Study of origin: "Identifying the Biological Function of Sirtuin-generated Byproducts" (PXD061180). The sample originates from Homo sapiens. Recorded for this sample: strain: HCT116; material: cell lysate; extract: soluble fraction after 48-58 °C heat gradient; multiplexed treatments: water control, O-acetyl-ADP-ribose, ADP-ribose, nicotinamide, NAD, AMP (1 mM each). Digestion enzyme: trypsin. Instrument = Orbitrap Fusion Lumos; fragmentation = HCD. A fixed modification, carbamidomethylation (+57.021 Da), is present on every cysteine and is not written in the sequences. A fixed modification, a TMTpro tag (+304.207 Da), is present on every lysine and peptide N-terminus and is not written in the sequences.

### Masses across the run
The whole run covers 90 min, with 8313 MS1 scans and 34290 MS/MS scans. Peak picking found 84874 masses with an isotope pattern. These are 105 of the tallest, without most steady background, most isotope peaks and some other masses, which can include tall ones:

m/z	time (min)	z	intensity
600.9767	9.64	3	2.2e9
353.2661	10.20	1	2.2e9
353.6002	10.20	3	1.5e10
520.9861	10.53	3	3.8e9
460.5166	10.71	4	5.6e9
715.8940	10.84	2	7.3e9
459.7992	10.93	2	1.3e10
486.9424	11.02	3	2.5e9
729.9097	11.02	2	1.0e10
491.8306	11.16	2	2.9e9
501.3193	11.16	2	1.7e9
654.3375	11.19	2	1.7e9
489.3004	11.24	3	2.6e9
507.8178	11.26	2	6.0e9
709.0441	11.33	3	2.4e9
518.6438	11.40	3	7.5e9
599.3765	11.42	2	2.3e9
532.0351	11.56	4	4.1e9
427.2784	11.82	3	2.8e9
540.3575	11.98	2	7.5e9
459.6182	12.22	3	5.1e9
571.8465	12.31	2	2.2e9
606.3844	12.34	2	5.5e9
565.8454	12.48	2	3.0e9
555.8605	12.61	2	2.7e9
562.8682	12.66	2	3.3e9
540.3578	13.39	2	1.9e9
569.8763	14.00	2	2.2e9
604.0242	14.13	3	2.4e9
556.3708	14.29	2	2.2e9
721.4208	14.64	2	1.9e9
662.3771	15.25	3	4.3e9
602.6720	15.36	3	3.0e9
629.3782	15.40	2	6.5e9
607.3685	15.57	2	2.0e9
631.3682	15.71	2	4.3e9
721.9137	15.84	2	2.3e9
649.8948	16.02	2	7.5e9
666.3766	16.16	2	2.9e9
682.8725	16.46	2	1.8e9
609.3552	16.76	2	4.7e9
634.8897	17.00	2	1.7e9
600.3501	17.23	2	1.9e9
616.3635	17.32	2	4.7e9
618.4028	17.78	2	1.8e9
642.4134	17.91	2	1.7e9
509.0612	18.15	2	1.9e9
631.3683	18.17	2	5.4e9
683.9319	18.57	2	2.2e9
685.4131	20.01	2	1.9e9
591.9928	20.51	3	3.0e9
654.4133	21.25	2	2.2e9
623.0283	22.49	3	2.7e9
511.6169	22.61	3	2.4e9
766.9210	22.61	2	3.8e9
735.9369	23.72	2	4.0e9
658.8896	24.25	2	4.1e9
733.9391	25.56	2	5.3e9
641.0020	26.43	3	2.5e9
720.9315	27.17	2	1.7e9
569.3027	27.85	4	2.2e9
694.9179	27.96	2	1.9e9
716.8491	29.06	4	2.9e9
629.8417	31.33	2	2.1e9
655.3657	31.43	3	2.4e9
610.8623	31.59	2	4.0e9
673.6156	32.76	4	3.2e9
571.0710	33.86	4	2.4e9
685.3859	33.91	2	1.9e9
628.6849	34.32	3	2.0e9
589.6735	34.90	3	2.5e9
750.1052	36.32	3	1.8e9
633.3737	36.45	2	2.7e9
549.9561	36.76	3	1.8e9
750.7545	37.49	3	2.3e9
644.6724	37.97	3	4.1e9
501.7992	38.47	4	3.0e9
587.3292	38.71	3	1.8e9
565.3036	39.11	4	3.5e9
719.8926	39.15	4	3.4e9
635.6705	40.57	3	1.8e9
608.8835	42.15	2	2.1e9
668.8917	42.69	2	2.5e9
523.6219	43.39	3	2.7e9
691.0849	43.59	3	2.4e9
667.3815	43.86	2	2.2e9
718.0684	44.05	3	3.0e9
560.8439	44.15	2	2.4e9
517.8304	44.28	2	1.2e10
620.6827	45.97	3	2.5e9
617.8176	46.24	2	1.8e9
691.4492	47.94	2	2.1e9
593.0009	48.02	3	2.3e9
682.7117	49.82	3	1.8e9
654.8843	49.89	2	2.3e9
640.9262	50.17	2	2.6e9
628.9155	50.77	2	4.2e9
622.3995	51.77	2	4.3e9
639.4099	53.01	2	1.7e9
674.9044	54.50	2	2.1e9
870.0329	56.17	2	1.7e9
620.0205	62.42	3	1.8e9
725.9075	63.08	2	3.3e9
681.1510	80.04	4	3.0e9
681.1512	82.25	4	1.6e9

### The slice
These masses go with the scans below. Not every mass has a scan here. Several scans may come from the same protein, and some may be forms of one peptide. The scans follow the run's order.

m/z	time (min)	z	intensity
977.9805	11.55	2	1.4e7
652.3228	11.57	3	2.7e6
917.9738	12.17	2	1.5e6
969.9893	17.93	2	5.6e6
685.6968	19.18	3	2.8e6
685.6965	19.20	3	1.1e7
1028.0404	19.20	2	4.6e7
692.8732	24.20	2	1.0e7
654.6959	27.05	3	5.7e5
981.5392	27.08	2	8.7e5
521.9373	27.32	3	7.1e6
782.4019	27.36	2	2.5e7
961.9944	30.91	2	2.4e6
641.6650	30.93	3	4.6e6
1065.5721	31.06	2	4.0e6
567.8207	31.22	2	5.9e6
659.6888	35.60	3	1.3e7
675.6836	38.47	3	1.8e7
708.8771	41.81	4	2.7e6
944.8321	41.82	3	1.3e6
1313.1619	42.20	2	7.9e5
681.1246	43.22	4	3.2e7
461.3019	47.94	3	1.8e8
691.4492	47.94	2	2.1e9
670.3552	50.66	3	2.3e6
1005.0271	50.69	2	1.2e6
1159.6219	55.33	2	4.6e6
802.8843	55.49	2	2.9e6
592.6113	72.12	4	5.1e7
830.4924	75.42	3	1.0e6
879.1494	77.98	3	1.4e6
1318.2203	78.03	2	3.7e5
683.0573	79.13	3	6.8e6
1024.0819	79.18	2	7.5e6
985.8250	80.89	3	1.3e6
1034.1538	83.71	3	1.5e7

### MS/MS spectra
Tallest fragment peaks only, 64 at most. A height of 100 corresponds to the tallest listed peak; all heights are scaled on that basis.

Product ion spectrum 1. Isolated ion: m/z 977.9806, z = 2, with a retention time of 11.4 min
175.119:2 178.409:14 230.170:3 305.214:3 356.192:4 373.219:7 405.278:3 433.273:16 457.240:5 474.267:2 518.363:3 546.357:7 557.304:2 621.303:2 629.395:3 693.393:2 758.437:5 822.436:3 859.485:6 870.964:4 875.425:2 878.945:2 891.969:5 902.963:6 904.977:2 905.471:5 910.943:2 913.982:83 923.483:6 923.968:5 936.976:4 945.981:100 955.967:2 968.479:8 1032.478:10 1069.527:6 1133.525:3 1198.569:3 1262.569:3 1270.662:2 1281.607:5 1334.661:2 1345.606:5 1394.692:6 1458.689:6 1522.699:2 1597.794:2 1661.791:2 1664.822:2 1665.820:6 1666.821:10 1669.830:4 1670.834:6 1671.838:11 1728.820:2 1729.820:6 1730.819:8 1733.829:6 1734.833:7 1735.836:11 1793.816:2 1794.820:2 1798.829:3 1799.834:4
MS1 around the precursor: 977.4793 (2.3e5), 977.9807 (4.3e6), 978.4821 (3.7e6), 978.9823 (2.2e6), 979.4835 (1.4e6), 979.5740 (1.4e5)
Matched peaks: 175.119 y1, 373.219 y3, 474.267 y4, 621.303 y5, 1032.478 y9, 1133.525 y10, 1262.569 y11, 1522.699 y13, 433.273 b1, 546.357 b2, 693.393 b3, 822.436 b4, 923.483 b5, 1334.661 b9, 356.192 y3-17, 457.240 y4-17, 557.304 y5-64, 968.479 y9-64, 1069.527 y10-64, 1198.569 y11-64, 1345.606 y12-64, 1458.689 y13-64, 629.395 b3-64, 758.437 b4-64, 859.485 b5-64, 905.471 b5-18, 1270.662 b9-64, 1661.791 b12-18, 405.278 a1, 518.363 a2, 945.981 prec-64^2+, 305.214 whole tag
Peptide: QLM[Oxidation]ETPANEM[Oxidation]TPTR
Match confidence: 99%
Protein: Cytosol aminopeptidase (LAP3, P28838)

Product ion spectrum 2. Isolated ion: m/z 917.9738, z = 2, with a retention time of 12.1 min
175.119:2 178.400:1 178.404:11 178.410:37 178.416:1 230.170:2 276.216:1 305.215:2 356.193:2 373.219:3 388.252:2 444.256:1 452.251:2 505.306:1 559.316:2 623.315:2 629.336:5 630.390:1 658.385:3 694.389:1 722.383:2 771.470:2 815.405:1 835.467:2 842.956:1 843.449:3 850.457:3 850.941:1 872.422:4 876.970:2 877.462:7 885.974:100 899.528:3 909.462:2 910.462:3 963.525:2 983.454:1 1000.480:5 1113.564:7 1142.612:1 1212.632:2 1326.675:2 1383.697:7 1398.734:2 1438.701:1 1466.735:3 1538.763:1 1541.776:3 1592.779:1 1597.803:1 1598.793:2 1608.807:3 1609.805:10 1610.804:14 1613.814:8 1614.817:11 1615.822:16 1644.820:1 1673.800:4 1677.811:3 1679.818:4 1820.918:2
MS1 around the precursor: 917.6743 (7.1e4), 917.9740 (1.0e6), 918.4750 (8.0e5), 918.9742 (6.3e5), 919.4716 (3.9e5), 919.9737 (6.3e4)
Matched peaks: no assignments
Peptide: not identified

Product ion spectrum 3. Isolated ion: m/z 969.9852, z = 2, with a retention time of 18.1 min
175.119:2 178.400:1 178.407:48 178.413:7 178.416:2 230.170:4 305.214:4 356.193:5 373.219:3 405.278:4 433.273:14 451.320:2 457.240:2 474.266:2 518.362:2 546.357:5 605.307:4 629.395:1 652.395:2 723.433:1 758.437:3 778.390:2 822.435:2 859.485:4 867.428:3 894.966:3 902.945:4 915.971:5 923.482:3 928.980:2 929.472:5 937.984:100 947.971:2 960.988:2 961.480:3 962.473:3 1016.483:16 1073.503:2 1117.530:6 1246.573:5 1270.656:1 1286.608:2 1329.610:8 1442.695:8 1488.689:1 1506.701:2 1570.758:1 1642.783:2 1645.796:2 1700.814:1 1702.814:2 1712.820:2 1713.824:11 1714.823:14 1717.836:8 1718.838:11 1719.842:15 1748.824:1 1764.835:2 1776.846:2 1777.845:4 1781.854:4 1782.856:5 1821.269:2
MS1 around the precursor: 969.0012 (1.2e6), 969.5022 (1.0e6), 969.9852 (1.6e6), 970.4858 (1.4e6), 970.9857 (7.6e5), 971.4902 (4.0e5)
Compared with scan 1, this peptide measures about 15.99 Da lighter. The peaks in common include that scan's b1, b2, b4, b5, y1, y3 and y4. Moved by the same mass: that scan's y5 to 605.307, y9 to 1016.483, y10 to 1117.530, y11 to 1246.573, y13 to 1506.701.
Matched peaks: 175.119 y1, 373.219 y3, 474.266 y4, 605.307 y5, 1016.483 y9, 1117.530 y10, 1246.573 y11, 1506.701 y13, 433.273 b1, 546.357 b2, 822.435 b4, 923.482 b5, 1764.835 b13, 356.193 y3-17, 457.240 y4-17, 1329.610 y12-64, 1442.695 y13-64, 1488.689 y13-18, 629.395 b3-64, 758.437 b4-64, 859.485 b5-64, 1270.656 b9-64, 1645.796 b12-18, 405.278 a1, 518.362 a2, 937.984 prec-64^2+, 305.214 whole tag
Peptide: QLM[Oxidation]ETPANEMTPTR
Match confidence: 99%
Protein: Cytosol aminopeptidase (LAP3, P28838)

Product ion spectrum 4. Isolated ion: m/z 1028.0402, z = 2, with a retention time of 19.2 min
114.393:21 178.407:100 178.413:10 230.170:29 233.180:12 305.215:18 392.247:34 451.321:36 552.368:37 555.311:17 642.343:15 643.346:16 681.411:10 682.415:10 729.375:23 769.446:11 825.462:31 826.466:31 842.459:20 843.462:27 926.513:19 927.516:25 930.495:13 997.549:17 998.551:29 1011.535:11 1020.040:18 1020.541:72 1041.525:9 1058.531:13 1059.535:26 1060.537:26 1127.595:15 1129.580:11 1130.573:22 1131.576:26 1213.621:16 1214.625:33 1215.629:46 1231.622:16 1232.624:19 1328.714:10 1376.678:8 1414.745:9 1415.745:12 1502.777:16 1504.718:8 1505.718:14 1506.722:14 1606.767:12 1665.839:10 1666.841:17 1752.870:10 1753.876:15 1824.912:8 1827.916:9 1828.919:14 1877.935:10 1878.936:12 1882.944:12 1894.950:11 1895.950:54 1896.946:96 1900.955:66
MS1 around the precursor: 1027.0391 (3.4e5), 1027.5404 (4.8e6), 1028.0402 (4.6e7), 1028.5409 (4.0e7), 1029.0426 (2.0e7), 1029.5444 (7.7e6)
Matched peaks: 451.321 y1, 552.368 y2, 681.411 y3, 825.462 y5, 926.513 y6, 997.549 y7, 1213.621 y9, 392.247 b1, 555.311 b2, 642.343 b3, 729.375 b4, 842.459 b5, 1058.531 b7, 1129.580 b8, 305.215 whole tag, 826.466 y5 M+1
Peptide: SYSSISEATGSETK
Match confidence: 99%
Protein: Platelet-activating factor acetylhydrolase IB subunit beta (PAFAH1B1, P43034)

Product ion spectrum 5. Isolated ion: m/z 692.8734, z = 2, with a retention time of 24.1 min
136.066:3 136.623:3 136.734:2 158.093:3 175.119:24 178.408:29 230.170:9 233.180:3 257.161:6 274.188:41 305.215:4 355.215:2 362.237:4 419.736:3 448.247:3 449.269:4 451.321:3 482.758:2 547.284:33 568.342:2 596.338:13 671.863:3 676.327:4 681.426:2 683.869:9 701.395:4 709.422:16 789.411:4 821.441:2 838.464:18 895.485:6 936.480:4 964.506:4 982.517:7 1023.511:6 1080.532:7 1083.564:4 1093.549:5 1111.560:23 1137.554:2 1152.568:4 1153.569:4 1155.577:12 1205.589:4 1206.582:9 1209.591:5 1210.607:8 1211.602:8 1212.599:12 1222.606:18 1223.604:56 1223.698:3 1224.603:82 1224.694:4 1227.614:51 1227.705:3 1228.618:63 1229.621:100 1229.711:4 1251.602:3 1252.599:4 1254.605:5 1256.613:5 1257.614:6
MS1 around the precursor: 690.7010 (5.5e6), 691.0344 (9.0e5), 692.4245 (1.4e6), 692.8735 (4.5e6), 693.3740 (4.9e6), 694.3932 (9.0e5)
Matched peaks: 175.119 y1, 274.188 y2, 547.284 y5, 676.327 y6, 789.411 y7, 936.480 y8, 1023.511 y9, 362.237 b1, 449.269 b2, 596.338 b3, 709.422 b4, 838.464 b5, 895.485 b6, 982.517 b7, 1111.560 b8, 158.093 y1-17, 257.161 y2-17, 964.506 b7-18, 1093.549 b8-18, 568.342 a3, 681.426 a4, 1083.564 a8, 683.869 prec-18^2+, 305.215 whole tag
Peptide: GSFLEGSEVR
Match confidence: 99%
Protein: Eukaryotic translation initiation factor 2D (EIF2D, P41214)

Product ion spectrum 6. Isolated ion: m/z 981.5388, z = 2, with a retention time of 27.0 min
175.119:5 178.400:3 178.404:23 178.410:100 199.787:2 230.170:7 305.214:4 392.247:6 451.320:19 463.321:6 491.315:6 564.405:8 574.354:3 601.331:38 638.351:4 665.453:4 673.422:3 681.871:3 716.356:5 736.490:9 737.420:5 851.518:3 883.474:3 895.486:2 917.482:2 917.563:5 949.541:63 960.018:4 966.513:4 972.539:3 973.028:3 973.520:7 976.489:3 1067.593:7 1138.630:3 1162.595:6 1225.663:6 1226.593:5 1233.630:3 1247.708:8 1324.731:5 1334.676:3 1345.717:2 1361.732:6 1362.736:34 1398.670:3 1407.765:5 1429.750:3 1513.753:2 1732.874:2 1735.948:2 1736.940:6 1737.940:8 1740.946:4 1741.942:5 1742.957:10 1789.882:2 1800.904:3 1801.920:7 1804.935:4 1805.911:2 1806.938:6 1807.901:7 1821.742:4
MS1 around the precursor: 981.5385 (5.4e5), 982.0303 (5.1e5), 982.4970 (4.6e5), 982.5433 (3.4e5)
Matched peaks: 451.320 y1, 564.405 y2, 665.453 y3, 736.490 y4, 851.518 y5, 1067.593 y7, 1138.630 y8, 1225.663 y9, 1324.731 y10, 392.247 b1, 491.315 b2, 638.351 b3, 737.420 b4, 895.486 b6, 1226.593 b9, 1398.670 b11, 1407.765 y11-64, 574.354 b3-64, 673.422 b4-64, 1162.595 b9-64, 1233.630 b10-64, 1334.676 b11-64, 463.321 a2, 949.541 prec-64^2+, 972.539 prec-18^2+, 973.028 prec-17^2+, 305.214 whole tag
Peptide: SVM[Oxidation]VSASEDATIK
Match confidence: 99%
Protein: Platelet-activating factor acetylhydrolase IB subunit beta (PAFAH1B1, P43034)

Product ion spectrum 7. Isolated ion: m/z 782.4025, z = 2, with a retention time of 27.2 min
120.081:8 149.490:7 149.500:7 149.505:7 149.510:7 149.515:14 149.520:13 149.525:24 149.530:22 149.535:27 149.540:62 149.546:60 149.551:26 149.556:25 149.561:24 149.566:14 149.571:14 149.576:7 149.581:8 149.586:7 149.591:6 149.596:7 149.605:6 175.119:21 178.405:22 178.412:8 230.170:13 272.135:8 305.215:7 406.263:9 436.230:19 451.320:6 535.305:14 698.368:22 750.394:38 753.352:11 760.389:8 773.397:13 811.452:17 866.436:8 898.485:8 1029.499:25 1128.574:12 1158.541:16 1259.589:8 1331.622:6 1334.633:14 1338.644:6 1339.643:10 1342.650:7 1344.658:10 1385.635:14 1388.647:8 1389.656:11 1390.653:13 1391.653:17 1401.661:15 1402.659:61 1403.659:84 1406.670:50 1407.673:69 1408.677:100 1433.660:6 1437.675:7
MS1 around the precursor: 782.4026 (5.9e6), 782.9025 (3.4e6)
Matched peaks: 175.119 y1, 436.230 y3, 753.352 y6, 866.436 y7, 1029.499 y8, 1158.541 y9, 406.263 b1, 535.305 b2, 698.368 b3, 811.452 b4, 898.485 b5, 1128.574 b7, 272.135 y2-17, 773.397 prec-18^2+, 120.081 F immonium, 305.215 whole tag
Peptide: TEYISTEFNR
Match confidence: 99%
Protein: RNA polymerase II-associated factor 1 homolog (PAF1, Q8N7H5)

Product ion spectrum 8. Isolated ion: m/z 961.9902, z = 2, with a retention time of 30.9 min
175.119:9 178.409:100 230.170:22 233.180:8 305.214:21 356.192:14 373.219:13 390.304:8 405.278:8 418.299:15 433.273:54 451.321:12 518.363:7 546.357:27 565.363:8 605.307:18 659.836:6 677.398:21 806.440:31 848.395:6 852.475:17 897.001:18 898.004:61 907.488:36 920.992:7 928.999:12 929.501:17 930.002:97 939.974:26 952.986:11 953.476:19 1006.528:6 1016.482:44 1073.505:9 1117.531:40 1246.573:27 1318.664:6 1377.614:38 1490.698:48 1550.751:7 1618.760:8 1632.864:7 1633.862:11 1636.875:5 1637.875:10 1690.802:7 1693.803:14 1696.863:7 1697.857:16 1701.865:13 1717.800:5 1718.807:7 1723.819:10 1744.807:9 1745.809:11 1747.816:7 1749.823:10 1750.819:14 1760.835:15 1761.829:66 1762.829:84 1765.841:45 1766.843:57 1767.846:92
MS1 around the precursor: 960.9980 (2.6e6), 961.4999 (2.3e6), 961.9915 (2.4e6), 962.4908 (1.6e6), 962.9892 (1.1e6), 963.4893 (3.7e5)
Against scan 3, the neutral mass is about 15.99 Da lighter. Shared peaks include that scan's b1, b2, y1, y3, y5, y9, y10 and y11. Moved by the same mass: scan 3's b4 to 806.440, b5 to 907.488, y13 to 1490.698.
Matched peaks: 175.119 y1, 373.219 y3, 605.307 y5, 848.395 y7, 1016.482 y9, 1117.531 y10, 1246.573 y11, 1377.614 y12, 1490.698 y13, 433.273 b1, 546.357 b2, 677.398 b3, 806.440 b4, 907.488 b5, 1318.664 b9, 1550.751 b11, 356.192 y3-17, 405.278 a1, 518.363 a2, 952.986 prec-18^2+, 953.476 prec-17^2+, 305.214 whole tag
Peptide: QLMETPANEMTPTR
Match confidence: 99%
Protein: Cytosol aminopeptidase (LAP3, P28838)

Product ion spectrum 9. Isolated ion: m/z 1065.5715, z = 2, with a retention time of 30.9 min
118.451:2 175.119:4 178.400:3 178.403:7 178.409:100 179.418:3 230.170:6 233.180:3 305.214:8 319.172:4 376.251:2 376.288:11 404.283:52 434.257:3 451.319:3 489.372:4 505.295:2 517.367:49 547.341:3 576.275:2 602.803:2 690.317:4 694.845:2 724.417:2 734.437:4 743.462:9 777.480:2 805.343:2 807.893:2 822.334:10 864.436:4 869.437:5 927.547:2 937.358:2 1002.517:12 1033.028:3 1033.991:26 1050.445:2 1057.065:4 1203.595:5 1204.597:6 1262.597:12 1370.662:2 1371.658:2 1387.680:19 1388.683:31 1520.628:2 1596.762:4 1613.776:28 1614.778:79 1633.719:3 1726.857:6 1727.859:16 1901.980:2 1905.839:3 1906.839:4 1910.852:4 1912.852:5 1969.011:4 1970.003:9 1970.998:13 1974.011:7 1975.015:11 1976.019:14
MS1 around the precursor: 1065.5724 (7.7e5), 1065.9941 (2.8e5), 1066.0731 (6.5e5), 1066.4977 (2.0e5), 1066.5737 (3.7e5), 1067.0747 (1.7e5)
Matched peaks: 175.119 y1, 319.172 y3, 576.275 y5, 1203.595 y11, 1387.680 y13, 1613.776 y15, 1726.857 y16, 404.283 b1, 517.367 b2, 743.462 b4, 927.547 b6, 1370.662 y13-17, 1596.762 y15-17, 376.288 a1, 489.372 a2, 1057.065 prec-17^2+, 305.214 whole tag, 1204.597 y11 M+1, 1371.658 y13-17 M+1, 1388.683 y13 M+1
Peptide: VIPEPSPTSQTIQEGSR
Match confidence: 90%
Protein: Eukaryotic translation initiation factor 2D (EIF2D, P41214)

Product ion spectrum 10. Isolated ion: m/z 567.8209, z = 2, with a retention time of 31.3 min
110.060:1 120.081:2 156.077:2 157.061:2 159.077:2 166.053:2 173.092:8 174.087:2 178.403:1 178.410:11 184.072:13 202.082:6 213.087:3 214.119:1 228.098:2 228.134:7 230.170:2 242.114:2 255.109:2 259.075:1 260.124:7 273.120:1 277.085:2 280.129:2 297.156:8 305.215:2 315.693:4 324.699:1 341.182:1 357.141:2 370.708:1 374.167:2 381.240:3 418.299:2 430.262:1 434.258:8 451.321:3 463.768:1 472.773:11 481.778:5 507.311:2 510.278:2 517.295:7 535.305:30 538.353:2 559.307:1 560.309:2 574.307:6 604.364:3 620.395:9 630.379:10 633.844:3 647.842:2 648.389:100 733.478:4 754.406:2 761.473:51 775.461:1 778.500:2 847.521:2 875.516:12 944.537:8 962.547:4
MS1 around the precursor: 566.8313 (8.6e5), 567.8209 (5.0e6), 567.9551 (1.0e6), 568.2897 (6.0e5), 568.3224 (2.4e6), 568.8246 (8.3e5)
Matched peaks: 173.092 y2, 260.124 y3, 374.167 y4, 434.258 b1, 535.305 b2, 648.389 b3, 761.473 b4, 875.516 b5, 962.547 b6, 242.114 y3-18, 357.141 y4-17, 517.295 b2-18, 630.379 b3-18, 944.537 b6-18, 507.311 a2, 620.395 a3, 733.478 a4, 847.521 a5, 559.307 prec-17^2+, 174.087 int. NS-28, 184.072 int. NS-18, 202.082 int. NS, 228.134 int. IN, 305.215 whole tag
Peptide: ETLINSGP
Match confidence: 75%
Not ruled out: another sequence or form (prob. 25%)

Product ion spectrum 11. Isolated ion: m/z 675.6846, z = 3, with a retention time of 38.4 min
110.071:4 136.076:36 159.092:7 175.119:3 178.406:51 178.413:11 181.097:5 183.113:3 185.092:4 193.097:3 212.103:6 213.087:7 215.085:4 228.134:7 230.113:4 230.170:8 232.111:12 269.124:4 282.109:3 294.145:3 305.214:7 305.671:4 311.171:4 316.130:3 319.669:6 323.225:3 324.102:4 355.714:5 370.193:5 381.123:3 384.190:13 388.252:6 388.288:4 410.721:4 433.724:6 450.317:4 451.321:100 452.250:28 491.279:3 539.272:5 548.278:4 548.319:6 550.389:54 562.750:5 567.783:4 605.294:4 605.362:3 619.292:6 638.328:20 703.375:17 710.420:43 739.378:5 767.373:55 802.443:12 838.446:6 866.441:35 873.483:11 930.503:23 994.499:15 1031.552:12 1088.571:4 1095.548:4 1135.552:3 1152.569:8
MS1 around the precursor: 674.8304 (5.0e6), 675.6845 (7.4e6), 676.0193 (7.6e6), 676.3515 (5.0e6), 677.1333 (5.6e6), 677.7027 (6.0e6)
Matched peaks: 451.321 y1, 550.389 y2, 710.420 y3, 355.714 y3^2+, 873.483 y4, 930.503 y5, 1031.552 y6, 452.250 b1, 638.328 b2, 767.373 b3, 866.441 b4, 994.499 b5, 1095.548 b6, 1152.569 b7, 703.375 b3-64, 802.443 b4-64, 1088.571 b7-64, 1135.552 b7-17, 739.378 a3, 838.446 a4, 212.103 int. QT-18, 228.134 int. VQ, 230.113 int. QT, 316.130 int. WE, 324.102 int. YC, 381.123 int. GYC, 136.076 Y immonium, 159.092 W immonium, 305.214 whole tag
Peptide: M[Oxidation]WEVQTGYCVK
Match confidence: 99%
Protein: Platelet-activating factor acetylhydrolase IB subunit beta (PAFAH1B1, P43034)

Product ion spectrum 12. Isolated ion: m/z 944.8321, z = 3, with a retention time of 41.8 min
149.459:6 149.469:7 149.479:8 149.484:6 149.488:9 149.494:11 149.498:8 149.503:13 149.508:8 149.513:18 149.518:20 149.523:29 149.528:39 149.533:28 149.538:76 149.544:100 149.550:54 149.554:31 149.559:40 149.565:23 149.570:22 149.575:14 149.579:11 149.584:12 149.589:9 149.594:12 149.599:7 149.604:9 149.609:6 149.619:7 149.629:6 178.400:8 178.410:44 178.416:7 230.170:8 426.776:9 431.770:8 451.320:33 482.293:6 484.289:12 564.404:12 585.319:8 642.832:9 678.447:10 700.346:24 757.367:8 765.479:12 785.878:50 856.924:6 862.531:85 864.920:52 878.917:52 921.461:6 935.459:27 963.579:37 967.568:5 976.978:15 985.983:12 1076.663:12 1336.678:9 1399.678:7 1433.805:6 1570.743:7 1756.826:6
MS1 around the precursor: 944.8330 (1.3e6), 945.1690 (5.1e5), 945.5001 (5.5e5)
Matched peaks: 451.320 y1, 564.404 y2, 678.447 y3, 765.479 y4, 862.531 y5, 431.770 y5^2+, 963.579 y6, 482.293 y6^2+, 1076.663 y7, 1433.805 y11, 426.776 b2^2+, 967.568 b3, 484.289 b3^2+, 585.319 b5^2+, 642.832 b6^2+, 1399.678 b7, 700.346 b7^2+, 757.367 b9^2+, 1570.743 b10, 785.878 b10^2+, 1756.826 b11, 878.917 b11^2+, 935.459 b12^2+, 985.983 b13^2+, 976.978 b13-18^2+
Peptide: KDDSDDDGGGWITPSNIK
Match confidence: 99%
Protein: RNA-binding protein NOB1 (NOB1, Q9ULX3)

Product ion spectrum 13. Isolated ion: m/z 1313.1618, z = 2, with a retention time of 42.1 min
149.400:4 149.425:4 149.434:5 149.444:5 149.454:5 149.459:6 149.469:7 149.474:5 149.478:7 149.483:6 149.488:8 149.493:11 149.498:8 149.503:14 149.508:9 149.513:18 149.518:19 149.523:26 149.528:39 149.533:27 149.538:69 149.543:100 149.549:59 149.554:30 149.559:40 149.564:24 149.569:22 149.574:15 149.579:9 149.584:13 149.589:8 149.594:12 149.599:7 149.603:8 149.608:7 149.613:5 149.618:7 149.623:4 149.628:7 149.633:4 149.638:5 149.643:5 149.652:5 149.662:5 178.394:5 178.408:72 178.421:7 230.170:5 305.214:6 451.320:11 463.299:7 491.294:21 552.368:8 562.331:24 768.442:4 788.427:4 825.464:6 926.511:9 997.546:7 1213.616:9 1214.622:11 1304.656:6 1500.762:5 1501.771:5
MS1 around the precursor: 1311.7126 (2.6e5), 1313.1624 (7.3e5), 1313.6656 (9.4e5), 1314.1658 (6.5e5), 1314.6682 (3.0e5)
Relative to scan 4, the neutral mass is about 570.24 Da heavier. Shared peaks include that scan's y1, y2, y5, y6, y7 and y9.
Matched peaks: 451.320 y1, 552.368 y2, 768.442 y4, 825.464 y5, 926.511 y6, 997.546 y7, 1213.616 y9, 1500.762 y12, 491.294 b1, 562.331 b2, 788.427 b4, 463.299 a1, 1304.656 prec-17^2+, 305.214 whole tag, 1214.622 y9 M+1, 1501.771 y12 M+1
Peptide: WAPESSYSSISEATGSETK
Match confidence: 90%
Protein: Platelet-activating factor acetylhydrolase IB subunit beta (PAFAH1B1, P43034)

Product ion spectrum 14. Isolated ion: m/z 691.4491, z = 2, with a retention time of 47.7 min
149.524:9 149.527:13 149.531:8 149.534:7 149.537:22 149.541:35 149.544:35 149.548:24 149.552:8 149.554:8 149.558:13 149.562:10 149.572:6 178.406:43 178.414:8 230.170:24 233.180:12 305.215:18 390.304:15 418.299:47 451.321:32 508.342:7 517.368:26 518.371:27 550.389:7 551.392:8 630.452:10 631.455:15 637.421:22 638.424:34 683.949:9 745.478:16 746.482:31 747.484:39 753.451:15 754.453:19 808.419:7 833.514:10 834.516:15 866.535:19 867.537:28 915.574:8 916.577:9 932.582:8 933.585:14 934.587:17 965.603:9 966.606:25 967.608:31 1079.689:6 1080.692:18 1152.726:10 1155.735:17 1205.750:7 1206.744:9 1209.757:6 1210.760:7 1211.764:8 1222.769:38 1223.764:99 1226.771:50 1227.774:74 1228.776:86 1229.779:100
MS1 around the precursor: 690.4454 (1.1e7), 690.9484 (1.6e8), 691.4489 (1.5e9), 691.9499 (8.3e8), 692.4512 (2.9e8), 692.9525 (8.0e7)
Matched peaks: 451.321 y1, 550.389 y2, 637.421 y3, 418.299 b1, 517.368 b2, 630.452 b3, 745.478 b4, 390.304 a1, 305.215 whole tag
Peptide: LVLDSVK
Match confidence: 90%
Protein: Tubulin-specific chaperone A (TBCA, O75347)

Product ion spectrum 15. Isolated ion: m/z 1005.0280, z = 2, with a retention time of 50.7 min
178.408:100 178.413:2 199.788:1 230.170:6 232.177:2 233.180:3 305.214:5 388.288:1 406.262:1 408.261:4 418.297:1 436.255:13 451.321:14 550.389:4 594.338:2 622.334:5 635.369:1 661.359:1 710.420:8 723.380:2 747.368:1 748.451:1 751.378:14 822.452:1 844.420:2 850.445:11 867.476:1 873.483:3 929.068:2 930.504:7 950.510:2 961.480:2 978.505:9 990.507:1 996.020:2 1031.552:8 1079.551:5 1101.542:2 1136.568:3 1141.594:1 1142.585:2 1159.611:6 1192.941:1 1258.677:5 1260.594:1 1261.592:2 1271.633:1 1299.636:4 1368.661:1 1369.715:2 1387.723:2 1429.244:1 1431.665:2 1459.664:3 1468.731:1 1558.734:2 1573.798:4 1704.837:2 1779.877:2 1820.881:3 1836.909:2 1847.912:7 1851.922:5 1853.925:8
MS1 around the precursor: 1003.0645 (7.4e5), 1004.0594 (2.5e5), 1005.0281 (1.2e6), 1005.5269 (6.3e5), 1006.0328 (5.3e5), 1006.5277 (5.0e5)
Relative to scan 11, this peptide measures about 15.99 Da lighter. Shared peaks include scan 11's y1, y2, y3, y4, y5 and y6. Shifted by that mass: scan 11's b1 to 436.255, b2 to 622.334, b3 to 751.378, b4 to 850.445, b5 to 978.505.
Matched peaks: 451.321 y1, 550.389 y2, 710.420 y3, 873.483 y4, 930.504 y5, 1031.552 y6, 1159.611 y7, 1258.677 y8, 1387.723 y9, 1573.798 y10, 436.255 b1, 622.334 b2, 751.378 b3, 850.445 b4, 978.505 b5, 1079.551 b6, 1136.568 b7, 1299.636 b8, 1459.664 b9, 1558.734 b10, 1141.594 y7-18, 1142.585 y7-17, 1369.715 y9-18, 961.480 b5-17, 408.261 a1, 594.338 a2, 723.380 a3, 822.452 a4, 950.510 a5, 1271.633 a8, 1431.665 a9, 996.020 prec-18^2+, 305.214 whole tag
Peptide: MWEVQTGYCVK
Match confidence: 99%
Protein: Platelet-activating factor acetylhydrolase IB subunit beta (PAFAH1B1, P43034)

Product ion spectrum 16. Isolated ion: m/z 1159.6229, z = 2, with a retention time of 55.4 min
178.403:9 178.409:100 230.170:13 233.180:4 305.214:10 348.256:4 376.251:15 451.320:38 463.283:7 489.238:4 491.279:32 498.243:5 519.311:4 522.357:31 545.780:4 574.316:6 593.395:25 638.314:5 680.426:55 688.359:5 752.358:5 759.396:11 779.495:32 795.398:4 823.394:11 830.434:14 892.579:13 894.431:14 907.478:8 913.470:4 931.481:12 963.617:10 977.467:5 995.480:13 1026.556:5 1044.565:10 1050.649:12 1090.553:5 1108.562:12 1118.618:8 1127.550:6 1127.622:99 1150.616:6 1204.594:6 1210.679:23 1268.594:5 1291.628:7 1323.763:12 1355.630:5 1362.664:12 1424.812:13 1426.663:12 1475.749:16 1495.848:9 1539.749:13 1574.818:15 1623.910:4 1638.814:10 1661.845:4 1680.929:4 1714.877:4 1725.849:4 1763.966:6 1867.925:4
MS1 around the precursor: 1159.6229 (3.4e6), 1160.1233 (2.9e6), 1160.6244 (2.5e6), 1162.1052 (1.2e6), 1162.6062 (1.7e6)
Matched peaks: 451.320 y1, 522.357 y2, 593.395 y3, 680.426 y4, 779.495 y5, 892.579 y6, 963.617 y7, 1050.649 y8, 1210.679 y9, 1323.763 y10, 1424.812 y11, 1495.848 y12, 1623.910 y14, 1680.929 y15, 376.251 b1, 491.279 b2, 638.314 b3, 752.358 b5, 823.394 b6, 894.431 b7, 995.480 b8, 1108.562 b9, 1268.594 b10, 1355.630 b11, 1426.663 b12, 1539.749 b13, 1638.814 b14, 1725.849 b15, 1867.925 b17, 1763.966 y16-64, 574.316 b3-64, 688.359 b5-64, 759.396 b6-64, 830.434 b7-64, 931.481 b8-64, 977.467 b8-18, 1044.565 b9-64, 1090.553 b9-18, 1204.594 b10-64, 1291.628 b11-64, 1362.664 b12-64, 1475.749 b13-64, 1574.818 b14-64, 1661.845 b15-64, 348.256 a1, 463.283 a2, 795.398 a6, 1127.622 prec-64^2+, 1150.616 prec-18^2+, 305.214 whole tag
Peptide: ADM[Oxidation]GGAATICSAIVSAAK
Match confidence: 99%
Protein: Cytosol aminopeptidase (LAP3, P28838)

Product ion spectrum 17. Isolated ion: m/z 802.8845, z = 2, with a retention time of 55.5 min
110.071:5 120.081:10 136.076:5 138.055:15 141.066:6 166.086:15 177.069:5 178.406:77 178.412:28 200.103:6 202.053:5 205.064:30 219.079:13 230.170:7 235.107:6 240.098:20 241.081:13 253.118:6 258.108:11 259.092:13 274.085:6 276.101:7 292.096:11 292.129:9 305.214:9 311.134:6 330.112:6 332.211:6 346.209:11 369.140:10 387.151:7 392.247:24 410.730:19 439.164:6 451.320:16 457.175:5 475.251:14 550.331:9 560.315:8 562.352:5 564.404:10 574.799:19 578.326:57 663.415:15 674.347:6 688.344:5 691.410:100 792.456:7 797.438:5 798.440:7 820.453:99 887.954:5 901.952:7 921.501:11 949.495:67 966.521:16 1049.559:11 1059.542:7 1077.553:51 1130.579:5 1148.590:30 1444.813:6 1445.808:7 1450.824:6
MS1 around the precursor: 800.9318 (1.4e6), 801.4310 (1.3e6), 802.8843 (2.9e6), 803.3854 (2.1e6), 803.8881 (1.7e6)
Matched peaks: 166.086 y1, 253.118 y2, 457.175 y4, 392.247 b1, 578.326 b2, 691.410 b3, 820.453 b4, 949.495 b5, 1077.553 b6, 1148.590 b7, 235.107 y2-18, 292.129 y3-18, 439.164 y4-18, 560.315 b2-18, 1059.542 b6-18, 1130.579 b7-18, 550.331 a2, 663.415 a3, 792.456 a4, 921.501 a5, 1049.559 a6, 177.069 int. M[Oxidation]G-28, 200.103 int. QA, 205.064 int. M[Oxidation]G, 219.079 int. AM[Oxidation], 240.098 int. EQ-18, 241.081 int. EE-18, 258.108 int. EQ, 259.092 int. EE, 274.085 int. M[Oxidation]GS-18, 276.101 int. AM[Oxidation]G, 292.096 int. M[Oxidation]GS, 369.140 int. EEQ-18, 387.151 int. EEQ, 120.081 F immonium, 305.214 whole tag
Peptide: SWIEEQAM[Oxidation]GSF
Match confidence: 99%
Protein: Cytosol aminopeptidase (LAP3, P28838)

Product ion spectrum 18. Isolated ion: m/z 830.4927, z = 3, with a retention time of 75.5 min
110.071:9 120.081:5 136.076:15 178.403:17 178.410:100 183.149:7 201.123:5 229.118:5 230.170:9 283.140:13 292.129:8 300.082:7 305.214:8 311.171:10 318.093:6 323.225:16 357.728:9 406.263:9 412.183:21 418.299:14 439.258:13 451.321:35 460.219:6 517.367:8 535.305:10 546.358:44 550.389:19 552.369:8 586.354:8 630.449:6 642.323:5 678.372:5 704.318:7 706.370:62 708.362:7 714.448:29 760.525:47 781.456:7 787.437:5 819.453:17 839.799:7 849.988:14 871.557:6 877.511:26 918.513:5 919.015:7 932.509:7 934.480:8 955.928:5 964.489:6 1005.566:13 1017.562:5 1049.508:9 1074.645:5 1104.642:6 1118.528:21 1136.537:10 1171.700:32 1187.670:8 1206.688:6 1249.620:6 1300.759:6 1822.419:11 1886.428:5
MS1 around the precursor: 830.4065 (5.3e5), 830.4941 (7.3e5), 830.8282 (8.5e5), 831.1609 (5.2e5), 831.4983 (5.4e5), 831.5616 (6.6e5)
Matched peaks: 451.321 y1, 550.389 y2, 760.525 y4, 1074.645 y7, 1171.700 y8, 586.354 y8^2+, 418.299 b1, 546.358 b2, 714.448 b4, 877.511 b5, 1005.566 b6, 1104.642 b7, 871.557 y5-18, 1187.670 b8-18, 1300.759 b9-18, 283.140 int. PGQ, 412.183 int. PGQE, 439.258 int. EPIV, 460.219 int. QPAY, 136.076 Y immonium, 305.214 whole tag
Peptide: LQPAYQVTLPGQEPIVK
Match confidence: 99%
Protein: Eukaryotic translation initiation factor 2D (EIF2D, P41214)

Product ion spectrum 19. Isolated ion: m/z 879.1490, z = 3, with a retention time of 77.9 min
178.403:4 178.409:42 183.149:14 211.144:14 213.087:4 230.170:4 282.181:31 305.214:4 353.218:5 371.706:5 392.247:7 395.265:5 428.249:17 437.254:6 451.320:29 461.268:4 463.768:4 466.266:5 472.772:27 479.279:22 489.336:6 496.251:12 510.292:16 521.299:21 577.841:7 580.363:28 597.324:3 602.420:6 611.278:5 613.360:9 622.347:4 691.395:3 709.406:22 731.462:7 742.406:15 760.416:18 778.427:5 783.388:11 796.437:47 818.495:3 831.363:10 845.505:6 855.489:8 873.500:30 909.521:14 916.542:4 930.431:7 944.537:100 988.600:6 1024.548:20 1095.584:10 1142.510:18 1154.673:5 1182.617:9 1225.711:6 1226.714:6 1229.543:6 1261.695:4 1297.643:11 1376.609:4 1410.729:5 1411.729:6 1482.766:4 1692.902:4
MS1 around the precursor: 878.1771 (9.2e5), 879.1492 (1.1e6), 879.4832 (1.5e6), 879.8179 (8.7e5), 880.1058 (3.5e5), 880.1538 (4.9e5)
Matched peaks: 451.320 y1, 580.363 y2, 709.406 y3, 796.437 y4, 909.521 y5, 1024.548 y6, 1095.584 y7, 1182.617 y8, 1297.643 y9, 1410.729 y10, 392.247 b1, 479.279 b2, 760.416 b5, 873.500 b6, 944.537 b7, 1154.673 b9, 1225.711 b10, 691.395 y3-18, 778.427 y4-18, 461.268 b2-18, 742.406 b5-18, 855.489 b6-18, 845.505 a6, 916.542 a7, 183.149 int. PL-28, 211.144 int. PL, 282.181 int. IAP, 353.218 int. APLA, 395.265 int. IAPL, 466.266 int. PPSIA, 510.292 int. PLALD, 597.324 int. PLALDS, 305.214 whole tag, 1226.714 b10 M+1, 1411.729 y10 M+1
Peptide: SSPPSIAPLALDSADLSEEK
Match confidence: 99%
Protein: Eukaryotic translation initiation factor 2D (EIF2D, P41214)

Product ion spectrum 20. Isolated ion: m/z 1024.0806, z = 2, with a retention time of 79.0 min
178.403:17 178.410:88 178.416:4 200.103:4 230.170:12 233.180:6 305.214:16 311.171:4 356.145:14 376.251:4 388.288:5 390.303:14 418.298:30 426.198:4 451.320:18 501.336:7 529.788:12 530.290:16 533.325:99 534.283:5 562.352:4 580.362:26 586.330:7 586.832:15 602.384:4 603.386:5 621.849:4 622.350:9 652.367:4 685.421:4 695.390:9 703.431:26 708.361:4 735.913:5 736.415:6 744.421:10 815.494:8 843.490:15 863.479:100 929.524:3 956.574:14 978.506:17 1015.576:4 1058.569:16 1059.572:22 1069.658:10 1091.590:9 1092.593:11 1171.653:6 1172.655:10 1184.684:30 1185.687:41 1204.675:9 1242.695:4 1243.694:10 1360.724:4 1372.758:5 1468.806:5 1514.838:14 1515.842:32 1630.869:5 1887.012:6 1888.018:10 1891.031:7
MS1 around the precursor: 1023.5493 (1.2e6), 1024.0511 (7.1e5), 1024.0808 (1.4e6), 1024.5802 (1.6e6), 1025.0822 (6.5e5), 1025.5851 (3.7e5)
Matched peaks: 451.320 y1, 580.362 y2, 695.390 y3, 863.479 y5, 978.506 y6, 1091.590 y7, 1204.675 y8, 1514.838 y11, 418.298 b1, 533.325 b2, 744.421 b4, 843.490 b5, 956.574 b6, 1069.658 b7, 1184.684 b8, 562.352 y2-18, 390.303 a1, 602.384 a3, 815.494 a5, 1015.576 prec-17^2+, 311.171 int. PNV, 426.198 int. DPNV, 652.367 int. PNVLLD, 305.214 whole tag, 1092.593 y7 M+1, 1185.687 b8 M+1
Peptide: IDPNVLLDPADEK
Match confidence: 99%
Protein: RNA polymerase II-associated factor 1 homolog (PAF1, Q8N7H5)

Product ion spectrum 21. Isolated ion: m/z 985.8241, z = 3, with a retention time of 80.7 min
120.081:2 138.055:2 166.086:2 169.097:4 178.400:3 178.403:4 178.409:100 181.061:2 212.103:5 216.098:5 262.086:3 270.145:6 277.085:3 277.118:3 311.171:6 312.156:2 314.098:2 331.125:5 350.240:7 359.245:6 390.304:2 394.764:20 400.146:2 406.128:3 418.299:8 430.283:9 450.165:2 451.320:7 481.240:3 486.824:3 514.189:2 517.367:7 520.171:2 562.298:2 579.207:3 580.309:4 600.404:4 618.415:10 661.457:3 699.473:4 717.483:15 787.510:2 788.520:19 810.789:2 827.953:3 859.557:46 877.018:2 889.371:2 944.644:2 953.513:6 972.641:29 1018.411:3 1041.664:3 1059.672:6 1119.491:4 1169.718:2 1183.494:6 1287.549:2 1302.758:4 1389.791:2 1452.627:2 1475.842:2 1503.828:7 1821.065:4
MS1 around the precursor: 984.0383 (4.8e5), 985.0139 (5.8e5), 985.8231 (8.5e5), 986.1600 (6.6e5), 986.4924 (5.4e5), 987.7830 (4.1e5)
Matched peaks: 166.086 y1, 1183.494 y10, 1452.627 y13, 418.299 b1, 517.367 b2, 618.415 b3, 717.483 b4, 788.520 b5, 859.557 b6, 972.641 b7, 1059.672 b8, 1302.758 b10, 1389.791 b11, 1503.828 b12, 277.118 y2-18, 1119.491 y10-64, 600.404 b3-18, 699.473 b4-18, 1041.664 b8-18, 1169.718 b9-18, 390.304 a1, 944.644 a7, 1475.842 a12, 169.097 int. PA, 212.103 int. NP, 216.098 int. SQ, 262.086 int. NM[Oxidation], 270.145 int. PAT, 277.085 int. M[Oxidation]E, 311.171 int. PNV, 331.125 int. SQD, 406.128 int. M[Oxidation]EE, 450.165 int. STNM[Oxidation], 481.240 int. PATPN, 520.171 int. NM[Oxidation]EE, 580.309 int. PATPNV, 120.081 F immonium
Peptide: IVTVAAISQDSNPATPNVSTNM[Oxidation]EEF
Match confidence: 99%
Protein: Transcription factor Sp4 (SP4, Q02446)

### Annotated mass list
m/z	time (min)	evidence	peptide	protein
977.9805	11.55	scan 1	QLM[Oxidation]ETPANEM[Oxidation]TPTR	LAP3
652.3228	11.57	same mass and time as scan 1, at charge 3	QLM[Oxidation]ETPANEM[Oxidation]TPTR	LAP3
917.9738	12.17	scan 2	unassigned	-
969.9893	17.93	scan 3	QLM[Oxidation]ETPANEMTPTR	LAP3
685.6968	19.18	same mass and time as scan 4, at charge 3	SYSSISEATGSETK	PAFAH1B1
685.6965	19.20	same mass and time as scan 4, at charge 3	SYSSISEATGSETK	PAFAH1B1
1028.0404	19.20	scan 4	SYSSISEATGSETK	PAFAH1B1
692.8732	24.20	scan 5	GSFLEGSEVR	EIF2D
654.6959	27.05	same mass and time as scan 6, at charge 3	SVM[Oxidation]VSASEDATIK	PAFAH1B1
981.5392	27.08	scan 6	SVM[Oxidation]VSASEDATIK	PAFAH1B1
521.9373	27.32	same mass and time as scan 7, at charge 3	TEYISTEFNR	PAF1
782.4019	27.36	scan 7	TEYISTEFNR	PAF1
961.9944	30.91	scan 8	QLMETPANEMTPTR	LAP3
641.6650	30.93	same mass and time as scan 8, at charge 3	QLMETPANEMTPTR	LAP3
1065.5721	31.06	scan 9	VIPEPSPTSQTIQEGSR	EIF2D
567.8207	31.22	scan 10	ETLINSGP (uncertain)	-
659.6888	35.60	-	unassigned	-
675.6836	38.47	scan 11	M[Oxidation]WEVQTGYCVK	PAFAH1B1
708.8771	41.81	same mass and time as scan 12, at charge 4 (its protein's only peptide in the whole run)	KDDSDDDGGGWITPSNIK	NOB1 (rests on one peptide)
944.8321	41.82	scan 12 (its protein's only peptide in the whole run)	KDDSDDDGGGWITPSNIK	NOB1 (rests on one peptide)
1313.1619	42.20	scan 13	WAPESSYSSISEATGSETK	PAFAH1B1
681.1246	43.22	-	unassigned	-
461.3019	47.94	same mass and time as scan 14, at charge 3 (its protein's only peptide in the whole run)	LVLDSVK	TBCA (rests on one peptide)
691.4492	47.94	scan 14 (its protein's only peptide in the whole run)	LVLDSVK	TBCA (rests on one peptide)
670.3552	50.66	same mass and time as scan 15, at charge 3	MWEVQTGYCVK	PAFAH1B1
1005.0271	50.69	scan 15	MWEVQTGYCVK	PAFAH1B1
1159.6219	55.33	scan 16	ADM[Oxidation]GGAATICSAIVSAAK	LAP3
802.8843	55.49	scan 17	SWIEEQAM[Oxidation]GSF	LAP3
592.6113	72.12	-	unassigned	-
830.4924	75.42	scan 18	LQPAYQVTLPGQEPIVK	EIF2D
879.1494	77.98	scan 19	SSPPSIAPLALDSADLSEEK	EIF2D
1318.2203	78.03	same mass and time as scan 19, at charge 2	SSPPSIAPLALDSADLSEEK	EIF2D
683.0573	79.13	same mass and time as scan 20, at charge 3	IDPNVLLDPADEK	PAF1
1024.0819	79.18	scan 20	IDPNVLLDPADEK	PAF1
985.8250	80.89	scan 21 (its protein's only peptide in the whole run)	IVTVAAISQDSNPATPNVSTNM[Oxidation]EEF	SP4 (rests on one peptide)
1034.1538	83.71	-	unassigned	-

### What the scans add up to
- Scans 1, 3, 8, 16 and 17: 3 peptides of Cytosol aminopeptidase (LAP3, P28838). These scans cover residues 201-214, 238-248 and 304-321 of its 519 residues.
- Scans 4, 6, 11, 13 and 15: 4 peptides of Platelet-activating factor acetylhydrolase IB subunit beta (PAFAH1B1, P43034). These scans cover residues 121-133, 218-228 and 284-302 of its 410 residues.
- Scans 5, 9, 18 and 19: 4 peptides of Eukaryotic translation initiation factor 2D (EIF2D, P41214). These scans cover residues 183-202, 356-372, 403-412 and 468-484 of its 584 residues.
- Scans 7 and 20: 2 peptides of RNA polymerase II-associated factor 1 homolog (PAF1, Q8N7H5). These scans cover residues 94-106 and 134-143 of its 531 residues.